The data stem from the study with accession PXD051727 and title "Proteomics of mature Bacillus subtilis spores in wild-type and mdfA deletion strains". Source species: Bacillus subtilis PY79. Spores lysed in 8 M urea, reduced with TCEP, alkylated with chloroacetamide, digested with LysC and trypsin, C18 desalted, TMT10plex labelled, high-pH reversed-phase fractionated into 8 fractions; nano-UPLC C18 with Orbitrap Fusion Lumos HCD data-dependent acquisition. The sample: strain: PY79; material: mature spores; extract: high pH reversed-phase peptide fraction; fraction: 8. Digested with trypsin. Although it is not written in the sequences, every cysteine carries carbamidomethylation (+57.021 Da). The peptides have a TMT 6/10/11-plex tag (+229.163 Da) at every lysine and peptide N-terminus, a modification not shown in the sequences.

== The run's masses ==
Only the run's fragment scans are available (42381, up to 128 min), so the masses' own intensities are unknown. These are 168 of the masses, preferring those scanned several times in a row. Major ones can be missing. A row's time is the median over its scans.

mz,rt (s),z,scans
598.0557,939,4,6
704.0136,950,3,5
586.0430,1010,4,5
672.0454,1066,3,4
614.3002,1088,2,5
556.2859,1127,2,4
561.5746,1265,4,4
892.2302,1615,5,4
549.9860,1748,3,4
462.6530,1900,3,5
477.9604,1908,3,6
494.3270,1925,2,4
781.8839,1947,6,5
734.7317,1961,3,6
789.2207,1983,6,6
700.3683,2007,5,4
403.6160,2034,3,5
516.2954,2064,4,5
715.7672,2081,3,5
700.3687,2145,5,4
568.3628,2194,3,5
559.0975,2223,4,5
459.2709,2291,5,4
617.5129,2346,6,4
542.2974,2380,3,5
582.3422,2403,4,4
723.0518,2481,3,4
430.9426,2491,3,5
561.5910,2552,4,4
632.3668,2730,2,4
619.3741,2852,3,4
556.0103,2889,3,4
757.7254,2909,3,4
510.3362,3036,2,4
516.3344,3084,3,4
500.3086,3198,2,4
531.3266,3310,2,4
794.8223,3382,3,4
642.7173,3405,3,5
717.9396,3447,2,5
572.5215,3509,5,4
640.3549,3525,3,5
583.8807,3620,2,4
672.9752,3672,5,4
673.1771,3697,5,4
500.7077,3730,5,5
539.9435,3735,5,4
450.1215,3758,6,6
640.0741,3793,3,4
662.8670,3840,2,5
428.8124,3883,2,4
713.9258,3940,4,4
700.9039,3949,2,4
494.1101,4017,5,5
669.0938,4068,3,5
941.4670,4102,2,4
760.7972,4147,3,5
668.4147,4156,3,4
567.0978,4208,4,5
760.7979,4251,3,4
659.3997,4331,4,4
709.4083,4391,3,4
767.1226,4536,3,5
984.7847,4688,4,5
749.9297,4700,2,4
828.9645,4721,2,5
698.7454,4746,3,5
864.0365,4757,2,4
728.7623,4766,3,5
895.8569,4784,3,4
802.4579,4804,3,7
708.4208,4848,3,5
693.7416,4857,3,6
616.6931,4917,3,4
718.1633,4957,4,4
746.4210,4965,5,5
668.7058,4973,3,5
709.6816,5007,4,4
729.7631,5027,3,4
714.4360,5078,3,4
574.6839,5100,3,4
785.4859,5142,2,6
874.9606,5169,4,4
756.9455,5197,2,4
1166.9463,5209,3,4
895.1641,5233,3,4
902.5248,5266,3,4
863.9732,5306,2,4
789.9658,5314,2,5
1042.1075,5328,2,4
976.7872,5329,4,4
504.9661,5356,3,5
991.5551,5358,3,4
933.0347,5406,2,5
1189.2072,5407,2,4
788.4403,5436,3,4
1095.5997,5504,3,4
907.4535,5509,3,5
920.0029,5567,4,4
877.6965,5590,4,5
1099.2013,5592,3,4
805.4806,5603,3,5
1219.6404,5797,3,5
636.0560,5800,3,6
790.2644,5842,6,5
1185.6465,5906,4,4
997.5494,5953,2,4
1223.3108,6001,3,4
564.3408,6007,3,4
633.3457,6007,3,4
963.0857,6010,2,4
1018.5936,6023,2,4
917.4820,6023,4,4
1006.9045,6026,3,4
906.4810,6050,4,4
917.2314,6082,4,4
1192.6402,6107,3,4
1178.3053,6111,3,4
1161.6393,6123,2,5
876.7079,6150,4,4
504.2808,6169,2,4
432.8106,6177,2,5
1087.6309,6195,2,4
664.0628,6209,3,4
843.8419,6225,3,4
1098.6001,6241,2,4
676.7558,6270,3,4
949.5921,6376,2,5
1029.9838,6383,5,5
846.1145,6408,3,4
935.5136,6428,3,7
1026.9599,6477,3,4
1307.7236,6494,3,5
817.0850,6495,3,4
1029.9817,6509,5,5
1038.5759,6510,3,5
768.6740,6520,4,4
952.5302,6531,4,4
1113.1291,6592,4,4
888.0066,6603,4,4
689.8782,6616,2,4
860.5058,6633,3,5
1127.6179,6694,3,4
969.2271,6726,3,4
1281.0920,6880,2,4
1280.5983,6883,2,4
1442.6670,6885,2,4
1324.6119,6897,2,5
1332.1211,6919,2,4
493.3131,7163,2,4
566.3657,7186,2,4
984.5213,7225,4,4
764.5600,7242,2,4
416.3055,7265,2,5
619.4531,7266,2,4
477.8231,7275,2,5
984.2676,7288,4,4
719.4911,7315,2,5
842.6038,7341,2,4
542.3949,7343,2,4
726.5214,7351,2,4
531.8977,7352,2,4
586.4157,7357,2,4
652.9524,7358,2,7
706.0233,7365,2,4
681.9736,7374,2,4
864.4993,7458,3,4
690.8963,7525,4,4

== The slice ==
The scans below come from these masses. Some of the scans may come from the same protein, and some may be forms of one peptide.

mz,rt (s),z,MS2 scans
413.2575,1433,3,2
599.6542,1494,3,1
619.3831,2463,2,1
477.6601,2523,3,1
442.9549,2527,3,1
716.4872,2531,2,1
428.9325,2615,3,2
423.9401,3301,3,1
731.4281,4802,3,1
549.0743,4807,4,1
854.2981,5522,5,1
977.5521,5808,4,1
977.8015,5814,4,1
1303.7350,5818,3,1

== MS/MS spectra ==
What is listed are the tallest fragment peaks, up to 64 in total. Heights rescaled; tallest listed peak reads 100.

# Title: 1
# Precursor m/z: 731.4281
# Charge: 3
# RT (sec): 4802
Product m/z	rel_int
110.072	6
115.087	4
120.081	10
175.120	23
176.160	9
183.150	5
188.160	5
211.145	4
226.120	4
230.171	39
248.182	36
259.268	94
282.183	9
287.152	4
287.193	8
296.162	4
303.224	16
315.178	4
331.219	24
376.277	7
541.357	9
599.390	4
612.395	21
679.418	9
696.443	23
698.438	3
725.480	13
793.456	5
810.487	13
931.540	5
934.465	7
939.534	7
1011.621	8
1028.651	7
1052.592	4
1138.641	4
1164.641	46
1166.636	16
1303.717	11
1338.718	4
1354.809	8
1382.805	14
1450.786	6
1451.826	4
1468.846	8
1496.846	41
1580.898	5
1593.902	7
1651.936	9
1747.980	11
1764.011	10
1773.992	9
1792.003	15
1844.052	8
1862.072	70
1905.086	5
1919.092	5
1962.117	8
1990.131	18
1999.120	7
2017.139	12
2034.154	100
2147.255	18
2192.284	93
Identified fragments: 120.081 is immonium F, 175.120 is y1, 183.150 is int PL-CO, 211.145 is int PL, 226.120 is int PQ, 230.171 is intact tag, 282.183 is int PLA, 296.162 is int PPT, 303.224 is a1, 331.219 is b1, 541.357 is b3, 599.390 is y5, 612.395 is b4, 679.418 is y6-NH3, 696.443 is y6, 698.438 is int PLALFR, 725.480 is b5, 793.456 is y7-NH3, 810.487 is y7, 931.540 is y16++, 939.534 is y8, 1011.621 is b7-NH3, 1028.651 is b7, 1164.641 is y10, 1303.717 is y11-NH3, 1354.809 is a10, 1382.805 is b10, 1450.786 is y12-NH3, 1468.846 is a11, 1496.846 is b11, 1580.898 is y13, 1593.902 is b12, 1651.936 is y14, 1747.980 is y15-NH3, 1764.011 is a14, 1773.992 is b14-H2O, 1792.003 is b14, 1844.052 is y16-H2O, 1862.072 is y16, 1905.086 is b15, 2192.284 is precursor
ID: TPLALFRPQENPPTLLR
Posterior probability: 99%
From: 5-oxoprolinase subunit B (pxpB, P60495)

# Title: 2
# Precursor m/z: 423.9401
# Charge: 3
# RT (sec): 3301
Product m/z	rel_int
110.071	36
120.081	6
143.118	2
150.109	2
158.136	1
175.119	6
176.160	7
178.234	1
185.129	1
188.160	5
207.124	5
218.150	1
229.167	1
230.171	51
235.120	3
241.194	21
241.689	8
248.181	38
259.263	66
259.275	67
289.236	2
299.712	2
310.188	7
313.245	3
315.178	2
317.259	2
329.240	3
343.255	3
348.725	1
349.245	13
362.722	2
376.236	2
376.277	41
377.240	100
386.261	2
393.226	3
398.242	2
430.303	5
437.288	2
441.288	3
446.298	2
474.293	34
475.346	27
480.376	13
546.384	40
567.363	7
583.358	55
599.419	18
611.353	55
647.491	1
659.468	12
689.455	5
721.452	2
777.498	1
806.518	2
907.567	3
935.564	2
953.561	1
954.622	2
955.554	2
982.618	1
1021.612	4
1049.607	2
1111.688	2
Identified fragments: 110.071 is immonium H, 120.081 is immonium F, 185.129 is int LA, 207.124 is int PH-CO, 230.171 is intact tag, 235.120 is int PH, 349.245 is a1, 362.722 is b4++, 376.277 is y1, 377.240 is b1, 398.242 is b5++, 446.298 is a2, 474.293 is b2, 475.346 is y2, 546.384 is y3, 583.358 is a3, 611.353 is b3, 659.468 is y4
ID: FPHLAVK
Posterior probability: 99%
From: Putative transport protein YueF (yueF, O32095)

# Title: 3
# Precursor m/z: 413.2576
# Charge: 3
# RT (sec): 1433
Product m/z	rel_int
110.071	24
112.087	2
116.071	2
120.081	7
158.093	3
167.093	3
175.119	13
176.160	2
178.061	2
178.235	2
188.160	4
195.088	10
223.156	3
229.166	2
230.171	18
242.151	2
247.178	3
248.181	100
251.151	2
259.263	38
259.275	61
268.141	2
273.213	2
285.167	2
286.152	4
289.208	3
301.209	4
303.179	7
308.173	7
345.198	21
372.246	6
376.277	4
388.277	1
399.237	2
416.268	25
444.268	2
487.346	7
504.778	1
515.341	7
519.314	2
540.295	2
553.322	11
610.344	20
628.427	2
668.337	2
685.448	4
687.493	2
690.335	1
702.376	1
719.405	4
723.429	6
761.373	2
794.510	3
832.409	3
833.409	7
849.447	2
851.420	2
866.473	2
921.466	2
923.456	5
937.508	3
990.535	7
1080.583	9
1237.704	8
Identified fragments: 110.071 is immonium H, 112.087 is immonium R-NH3, 158.093 is y1-NH3, 175.119 is y1, 230.171 is intact tag, 285.167 is y2-H2O, 286.152 is y2-NH3, 303.179 is y2, 308.173 is int LGH, 388.277 is a2, 399.237 is y3-NH3, 416.268 is b2, 487.346 is a3, 515.341 is b3, 553.322 is y4, 610.344 is y5, 628.427 is b4, 685.448 is b5, 723.429 is y6
ID: VSVLGHIQR
Posterior probability: 99%
From: ATP-dependent 6-phosphofructokinase (pfkA, O34529)

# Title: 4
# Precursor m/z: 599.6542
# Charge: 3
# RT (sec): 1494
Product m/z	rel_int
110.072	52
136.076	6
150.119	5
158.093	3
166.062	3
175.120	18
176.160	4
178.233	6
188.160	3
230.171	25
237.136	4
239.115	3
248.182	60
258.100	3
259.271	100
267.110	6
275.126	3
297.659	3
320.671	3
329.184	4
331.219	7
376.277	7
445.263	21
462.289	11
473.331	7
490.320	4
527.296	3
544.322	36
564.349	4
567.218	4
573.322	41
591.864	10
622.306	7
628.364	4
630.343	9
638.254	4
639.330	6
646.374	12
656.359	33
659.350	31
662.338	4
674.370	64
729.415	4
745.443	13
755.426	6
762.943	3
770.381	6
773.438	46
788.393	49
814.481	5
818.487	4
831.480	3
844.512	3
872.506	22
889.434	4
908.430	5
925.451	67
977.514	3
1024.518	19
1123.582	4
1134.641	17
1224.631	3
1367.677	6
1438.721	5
Identified fragments: 110.072 is immonium H, 158.093 is y1-NH3, 175.120 is y1, 230.171 is intact tag, 237.136 is int VH, 239.115 is int HE-CO, 267.110 is int HE, 329.184 is int QTV, 331.219 is b1, 445.263 is b2, 527.296 is y5-NH3, 544.322 is y5, 573.322 is b3, 646.374 is a4, 656.359 is b4-H2O, 659.350 is y6, 674.370 is b4, 745.443 is a5, 755.426 is b5-H2O, 770.381 is y7-H2O, 773.438 is b5, 788.393 is y7, 844.512 is a6, 872.506 is b6, 908.430 is y8-NH3, 925.451 is y8, 1024.518 is y9, 1123.582 is y10, 1224.631 is y11, 1367.677 is b10, 1438.721 is b11
ID: TNQTVVHEDNAAIR
Posterior probability: 99%
From: Large ribosomal subunit protein uL30 (rpmD, P19947)

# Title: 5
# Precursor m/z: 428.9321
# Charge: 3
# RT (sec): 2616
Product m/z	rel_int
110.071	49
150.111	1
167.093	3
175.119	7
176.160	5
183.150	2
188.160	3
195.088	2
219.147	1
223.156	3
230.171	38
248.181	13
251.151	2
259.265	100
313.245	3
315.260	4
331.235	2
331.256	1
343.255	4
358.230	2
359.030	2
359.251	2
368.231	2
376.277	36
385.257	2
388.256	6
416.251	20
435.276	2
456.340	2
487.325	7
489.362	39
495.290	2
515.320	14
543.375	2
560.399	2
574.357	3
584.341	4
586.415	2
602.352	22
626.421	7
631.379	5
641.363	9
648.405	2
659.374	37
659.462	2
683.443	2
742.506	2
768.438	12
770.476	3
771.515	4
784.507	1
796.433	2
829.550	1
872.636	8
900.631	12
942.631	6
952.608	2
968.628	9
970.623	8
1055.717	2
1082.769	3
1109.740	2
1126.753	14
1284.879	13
Identified fragments: 110.071 is immonium H, 167.093 is int GH-CO, 195.088 is int GH, 223.156 is int HL-CO, 230.171 is intact tag, 251.151 is int HL, 359.251 is y1-NH3, 376.277 is y1, 388.256 is a1, 416.251 is b1, 435.276 is y6++, 487.325 is a2, 489.362 is y2, 515.320 is b2, 574.357 is a3, 584.341 is b3-H2O, 602.352 is b3, 626.421 is y3, 631.379 is a4, 641.363 is b4-H2O, 659.374 is b4, 683.443 is y4, 768.438 is a5, 770.476 is y5, 796.433 is b5
ID: WVSGHLK
Posterior probability: 99%
From: Putative phosphatase YhcW (yhcW, P54607)

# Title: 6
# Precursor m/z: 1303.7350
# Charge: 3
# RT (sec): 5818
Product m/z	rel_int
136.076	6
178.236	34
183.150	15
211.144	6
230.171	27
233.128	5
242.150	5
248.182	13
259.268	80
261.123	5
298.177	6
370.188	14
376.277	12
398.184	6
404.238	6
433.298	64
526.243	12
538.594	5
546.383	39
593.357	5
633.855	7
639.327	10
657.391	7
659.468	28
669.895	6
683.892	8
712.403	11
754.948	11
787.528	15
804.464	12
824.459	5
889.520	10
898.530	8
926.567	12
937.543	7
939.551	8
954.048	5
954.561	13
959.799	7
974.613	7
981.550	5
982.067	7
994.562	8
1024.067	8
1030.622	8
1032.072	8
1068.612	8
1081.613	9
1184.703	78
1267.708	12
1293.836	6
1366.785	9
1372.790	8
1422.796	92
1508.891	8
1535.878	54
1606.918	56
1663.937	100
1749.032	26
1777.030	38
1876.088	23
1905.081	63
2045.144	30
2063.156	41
Identified fragments: 136.076 is immonium Y, 183.150 is int IP-CO, 211.144 is int IP, 230.171 is intact tag, 233.128 is int YP-CO, 242.150 is int LQ, 261.123 is int YP, 298.177 is int PSI, 376.277 is y1, 398.184 is int PGGW, 404.238 is b2, 433.298 is y2, 526.243 is int PGGWQ, 546.383 is y3, 633.855 is b11++, 639.327 is int PGGWQL, 657.391 is b4, 659.468 is y4, 787.528 is y5, 926.567 is a7, 954.561 is b7, 994.562 is b19-H2O++, 1030.622 is y7, 1032.072 is b20++, 1081.613 is b21++, 1184.703 is y9, 1372.790 is y11, 1422.796 is b13, 1535.878 is b14, 1606.918 is b15, 1663.937 is b16, 1749.032 is a17, 1777.030 is b17, 1905.081 is b18, 2045.144 is b20-H2O, 2063.156 is b20
ID: SSPRPSIPAGSVGIAGLQTGVYPISTPGGWQLIGK at M+2
Posterior probability: 99%
From: 5-oxoprolinase subunit B (pxpB, P60495)

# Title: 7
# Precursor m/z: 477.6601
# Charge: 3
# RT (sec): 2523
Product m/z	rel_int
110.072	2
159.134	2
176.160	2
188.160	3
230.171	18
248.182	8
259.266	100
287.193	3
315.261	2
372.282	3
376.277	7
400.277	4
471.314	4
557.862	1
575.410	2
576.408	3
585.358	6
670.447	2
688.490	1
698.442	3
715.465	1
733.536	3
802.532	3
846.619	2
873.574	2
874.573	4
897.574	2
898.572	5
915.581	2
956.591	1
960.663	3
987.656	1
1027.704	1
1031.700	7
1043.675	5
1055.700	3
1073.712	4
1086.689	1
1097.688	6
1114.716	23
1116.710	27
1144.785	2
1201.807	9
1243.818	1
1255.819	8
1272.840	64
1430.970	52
Identified fragments: 230.171 is intact tag, 287.193 is b1, 372.282 is a2, 376.277 is y1, 400.277 is b2, 471.314 is b3, 585.358 is b4, 670.447 is a5, 698.442 is b5, 733.536 is y2, 846.619 is y3, 960.663 is y4, 1027.704 is a6, 1031.700 is y5, 1055.700 is b6, 1144.785 is y6, 1430.970 is precursor
ID: GIANLKK
Posterior probability: 90%
From: ATP-dependent 6-phosphofructokinase (pfkA, O34529)

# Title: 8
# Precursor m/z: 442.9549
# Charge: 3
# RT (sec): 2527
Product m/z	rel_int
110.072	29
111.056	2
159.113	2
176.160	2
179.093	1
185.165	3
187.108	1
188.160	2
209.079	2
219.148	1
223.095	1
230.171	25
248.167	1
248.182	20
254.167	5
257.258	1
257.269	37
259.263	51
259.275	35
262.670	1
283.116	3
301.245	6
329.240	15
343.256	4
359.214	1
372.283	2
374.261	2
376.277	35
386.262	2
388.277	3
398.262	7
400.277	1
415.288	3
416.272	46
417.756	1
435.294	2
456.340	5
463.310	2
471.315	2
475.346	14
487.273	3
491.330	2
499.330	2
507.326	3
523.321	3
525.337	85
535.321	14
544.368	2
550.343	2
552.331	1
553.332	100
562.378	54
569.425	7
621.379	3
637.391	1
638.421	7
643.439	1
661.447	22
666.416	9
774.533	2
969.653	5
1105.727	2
Identified fragments: 110.072 is immonium H, 159.113 is int VS-CO, 187.108 is int VS, 230.171 is intact tag, 301.245 is a1, 329.240 is b1, 376.277 is y1, 388.277 is a2, 398.262 is b2-H2O, 416.272 is b2, 417.756 is b6-H2O++, 475.346 is y2, 525.337 is a3, 535.321 is b3-H2O, 544.368 is y3-H2O, 553.332 is b3, 562.378 is y3, 638.421 is a4, 643.439 is y4-H2O, 661.447 is y4, 666.416 is b4, 774.533 is y5
ID: VSHLVSVK
Posterior probability: 99%
From: Large ribosomal subunit protein uL30 (rpmD, P19947)

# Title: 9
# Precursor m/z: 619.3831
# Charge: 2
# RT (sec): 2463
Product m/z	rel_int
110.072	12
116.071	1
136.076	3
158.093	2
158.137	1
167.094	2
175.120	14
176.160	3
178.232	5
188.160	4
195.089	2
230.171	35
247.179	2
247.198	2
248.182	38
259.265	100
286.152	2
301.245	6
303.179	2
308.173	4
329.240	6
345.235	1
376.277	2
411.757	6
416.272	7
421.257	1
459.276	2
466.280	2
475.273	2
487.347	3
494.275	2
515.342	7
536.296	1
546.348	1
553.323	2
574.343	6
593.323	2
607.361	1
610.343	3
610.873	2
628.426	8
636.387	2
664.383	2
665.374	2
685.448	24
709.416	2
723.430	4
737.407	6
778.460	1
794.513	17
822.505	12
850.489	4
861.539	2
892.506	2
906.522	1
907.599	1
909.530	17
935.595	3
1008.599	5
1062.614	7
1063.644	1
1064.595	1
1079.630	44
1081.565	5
The same neutral mass as scan 3, at another charge, but 17 min later. Recurring here: that scan's b3, b4, b5, y1, y2, y4, y5 and y6.
Identified fragments: 110.072 is immonium H, 158.093 is y1-NH3, 175.120 is y1, 230.171 is intact tag, 286.152 is y2-NH3, 301.245 is a1, 303.179 is y2, 308.173 is int LGH, 329.240 is b1, 411.757 is b6++, 416.272 is b2, 421.257 is int LGHI, 487.347 is a3, 515.342 is b3, 536.296 is y4-NH3, 553.323 is y4, 593.323 is y5-NH3, 610.343 is y5, 610.873 is precursor-NH3++, 628.426 is b4, 685.448 is b5, 723.430 is y6, 794.513 is a6, 822.505 is b6, 892.506 is y8-NH3, 907.599 is a7, 909.530 is y8, 935.595 is b7, 1063.644 is b8
ID: VSVLGHIQR
Posterior probability: 99%
From: ATP-dependent 6-phosphofructokinase (pfkA, O34529)

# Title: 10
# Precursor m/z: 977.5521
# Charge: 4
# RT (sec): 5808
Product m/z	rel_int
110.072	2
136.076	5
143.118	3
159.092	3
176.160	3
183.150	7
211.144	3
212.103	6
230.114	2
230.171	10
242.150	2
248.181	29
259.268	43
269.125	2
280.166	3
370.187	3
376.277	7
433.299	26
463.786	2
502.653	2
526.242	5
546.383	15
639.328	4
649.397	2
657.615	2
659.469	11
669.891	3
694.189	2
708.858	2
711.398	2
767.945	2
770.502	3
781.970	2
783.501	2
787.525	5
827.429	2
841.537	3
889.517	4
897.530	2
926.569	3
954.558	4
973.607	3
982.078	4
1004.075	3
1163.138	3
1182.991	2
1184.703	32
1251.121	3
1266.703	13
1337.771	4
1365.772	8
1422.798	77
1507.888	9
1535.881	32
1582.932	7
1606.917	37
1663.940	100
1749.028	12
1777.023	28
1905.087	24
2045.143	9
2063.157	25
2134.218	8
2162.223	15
Identified fragments: 136.076 is immonium Y, 159.092 is immonium W, 183.150 is int IP-CO, 211.144 is int IP, 212.103 is int PGG, 230.114 is int QT, 230.171 is intact tag, 242.150 is int LQ, 376.277 is y1, 433.299 is y2, 526.242 is int PGGWQ, 546.383 is y3, 639.328 is int PGGWQL, 659.469 is y4, 770.502 is y5-NH3, 787.525 is y5, 926.569 is a7, 954.558 is b7, 973.607 is y6, 1163.138 is b22++, 1184.703 is y9, 1266.703 is b11, 1337.771 is a12, 1365.772 is b12, 1422.798 is b13, 1507.888 is a14, 1535.881 is b14, 1582.932 is y13, 1606.917 is b15, 1663.940 is b16, 1749.028 is a17, 1777.023 is b17, 1905.087 is b18, 2045.143 is b20-H2O, 2063.157 is b20, 2134.218 is a21, 2162.223 is b21
ID: SSPRPSIPAGSVGIAGLQTGVYPISTPGGWQLIGK
Posterior probability: 99%
From: 5-oxoprolinase subunit B (pxpB, P60495)

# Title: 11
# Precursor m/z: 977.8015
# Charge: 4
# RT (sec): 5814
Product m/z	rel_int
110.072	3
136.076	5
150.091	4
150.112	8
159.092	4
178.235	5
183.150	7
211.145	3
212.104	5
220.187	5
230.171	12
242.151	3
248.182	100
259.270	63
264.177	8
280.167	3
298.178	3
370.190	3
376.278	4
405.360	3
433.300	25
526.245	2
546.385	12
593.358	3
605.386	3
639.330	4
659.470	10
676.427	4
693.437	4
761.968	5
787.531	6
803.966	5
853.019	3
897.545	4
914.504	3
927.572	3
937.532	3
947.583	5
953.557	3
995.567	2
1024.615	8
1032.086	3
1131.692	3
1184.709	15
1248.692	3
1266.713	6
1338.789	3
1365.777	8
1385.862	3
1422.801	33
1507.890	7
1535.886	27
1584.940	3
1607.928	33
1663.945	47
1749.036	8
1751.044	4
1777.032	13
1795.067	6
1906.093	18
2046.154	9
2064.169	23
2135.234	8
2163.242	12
Identified fragments: 136.076 is immonium Y, 159.092 is immonium W, 212.104 is int PGG, 230.171 is intact tag, 242.151 is int GIA, 280.167 is int PSI-H2O, 298.178 is int PSI, 376.278 is y1, 433.300 is y2, 526.245 is int PGGWQ, 546.385 is y3, 639.330 is int PGGWQL, 659.470 is y4, 787.531 is y5, 803.966 is b15++, 937.532 is b7-NH3, 1032.086 is b20++, 1184.709 is y9, 1248.692 is b11-H2O, 1266.713 is b11, 1365.777 is b12, 1422.801 is b13, 1507.890 is a14, 1535.886 is b14, 1663.945 is b16, 1749.036 is a17, 1777.032 is b17
ID: SSPRPSIPAGSVGIAGLQTGVYPISTPGGWQLIGK at M+1
Posterior probability: 85%
Not ruled out: another sequence or form (15%)
From: 5-oxoprolinase subunit B (pxpB, P60495)

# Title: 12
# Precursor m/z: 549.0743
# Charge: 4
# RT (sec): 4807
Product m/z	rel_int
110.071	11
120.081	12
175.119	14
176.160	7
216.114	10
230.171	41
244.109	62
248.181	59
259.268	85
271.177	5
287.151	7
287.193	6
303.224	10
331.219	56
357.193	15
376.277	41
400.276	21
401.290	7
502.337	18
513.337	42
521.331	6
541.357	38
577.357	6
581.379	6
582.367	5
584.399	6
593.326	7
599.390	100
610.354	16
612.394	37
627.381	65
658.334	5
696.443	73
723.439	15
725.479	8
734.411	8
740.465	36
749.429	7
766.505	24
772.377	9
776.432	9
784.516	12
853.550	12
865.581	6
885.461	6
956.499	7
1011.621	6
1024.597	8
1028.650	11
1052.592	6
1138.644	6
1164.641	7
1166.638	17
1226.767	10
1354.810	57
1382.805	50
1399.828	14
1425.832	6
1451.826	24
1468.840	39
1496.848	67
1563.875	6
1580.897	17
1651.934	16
Identified fragments: 120.081 is immonium F, 175.119 is y1, 230.171 is intact tag, 271.177 is y2-NH3, 303.224 is a1, 331.219 is b1, 400.276 is a2, 401.290 is y3, 502.337 is y4, 541.357 is b3, 581.379 is y5-H2O, 582.367 is y5-NH3, 584.399 is a4, 599.390 is y5, 612.394 is b4, 627.381 is b9++, 696.443 is y6, 725.479 is b5, 734.411 is y12++, 1011.621 is b7-NH3, 1028.650 is b7, 1164.641 is y10, 1354.810 is a10, 1382.805 is b10, 1496.848 is b11, 1563.875 is y13-NH3, 1580.897 is y13, 1651.934 is y14
ID: TPLALFRPQENPPTLLR at M+1
Posterior probability: 99%
From: 5-oxoprolinase subunit B (pxpB, P60495)

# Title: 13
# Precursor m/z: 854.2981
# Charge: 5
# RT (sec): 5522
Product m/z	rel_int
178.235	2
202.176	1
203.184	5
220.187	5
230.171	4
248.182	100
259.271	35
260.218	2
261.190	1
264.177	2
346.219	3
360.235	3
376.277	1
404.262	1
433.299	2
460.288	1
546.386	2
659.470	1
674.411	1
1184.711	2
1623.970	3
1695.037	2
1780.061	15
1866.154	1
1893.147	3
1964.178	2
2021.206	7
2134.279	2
Identified fragments: 230.171 is intact tag, 376.277 is y1, 433.299 is y2, 546.386 is y3, 659.470 is y4, 674.411 is b17+++, 1184.711 is y9, 1623.970 is b12, 1780.061 is b14, 1893.147 is b15, 1964.178 is b16, 2021.206 is b17, 2134.279 is b18
ID: KSSPRPSIPAGSVGIAGLQTGVYPISTPGGWQLIGK at M+3
Posterior probability: 90%
From: 5-oxoprolinase subunit B (pxpB, P60495)

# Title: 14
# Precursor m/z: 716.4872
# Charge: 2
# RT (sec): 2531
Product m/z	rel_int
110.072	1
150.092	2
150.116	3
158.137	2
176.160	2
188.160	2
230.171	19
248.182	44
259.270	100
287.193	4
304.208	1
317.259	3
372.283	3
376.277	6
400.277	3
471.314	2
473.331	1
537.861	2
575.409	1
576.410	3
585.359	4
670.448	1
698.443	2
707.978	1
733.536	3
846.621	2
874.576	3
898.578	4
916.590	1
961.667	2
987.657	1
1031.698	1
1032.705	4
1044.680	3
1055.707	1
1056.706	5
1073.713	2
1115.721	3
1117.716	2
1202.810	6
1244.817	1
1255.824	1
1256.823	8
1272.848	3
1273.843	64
Identified fragments: 230.171 is intact tag, 287.193 is b1, 372.283 is a2, 376.277 is y1, 400.277 is b2, 471.314 is b3, 585.359 is b4, 670.448 is a5, 698.443 is b5, 733.536 is y2, 846.621 is y3, 1031.698 is y5, 1032.705 is y5 isotope, 1055.707 is b6, 1056.706 is b6 isotope
ID: GIANLKK at M+1
Posterior probability: 85%
Not ruled out: another sequence or form (15%)
From: ATP-dependent 6-phosphofructokinase (pfkA, O34529)

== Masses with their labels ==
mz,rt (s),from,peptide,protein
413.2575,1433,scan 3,VSVLGHIQR,pfkA
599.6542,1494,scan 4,TNQTVVHEDNAAIR,rpmD
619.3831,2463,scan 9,VSVLGHIQR,pfkA
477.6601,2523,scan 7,GIANLKK,pfkA
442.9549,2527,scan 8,VSHLVSVK,rpmD
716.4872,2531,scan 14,GIANLKK at M+1,pfkA
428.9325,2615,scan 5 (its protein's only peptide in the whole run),WVSGHLK,yhcW (rests on one peptide)
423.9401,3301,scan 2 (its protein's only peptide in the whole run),FPHLAVK,yueF (rests on one peptide)
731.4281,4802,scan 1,TPLALFRPQENPPTLLR,pxpB
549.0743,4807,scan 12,TPLALFRPQENPPTLLR at M+1,pxpB
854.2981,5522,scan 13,KSSPRPSIPAGSVGIAGLQTGVYPISTPGGWQLIGK at M+3,pxpB
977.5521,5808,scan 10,SSPRPSIPAGSVGIAGLQTGVYPISTPGGWQLIGK,pxpB
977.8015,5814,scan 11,SSPRPSIPAGSVGIAGLQTGVYPISTPGGWQLIGK at M+1,pxpB
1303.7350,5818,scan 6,SSPRPSIPAGSVGIAGLQTGVYPISTPGGWQLIGK at M+2,pxpB

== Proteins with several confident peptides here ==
- Scans 1, 6, 10, 11, 12 and 13: 3 peptides of 5-oxoprolinase subunit B (pxpB, P60495). These scans cover residues 165-217 of its 240 residues.
- Scans 3, 7, 9 and 14: 2 peptides of ATP-dependent 6-phosphofructokinase (pfkA, O34529). These scans cover residues 85-91 and 244-252 of its 319 residues.
- Scans 4 and 8: 2 peptides of Large ribosomal subunit protein uL30 (rpmD, P19947). These scans cover residues 31-44 and 50-57 of its 59 residues.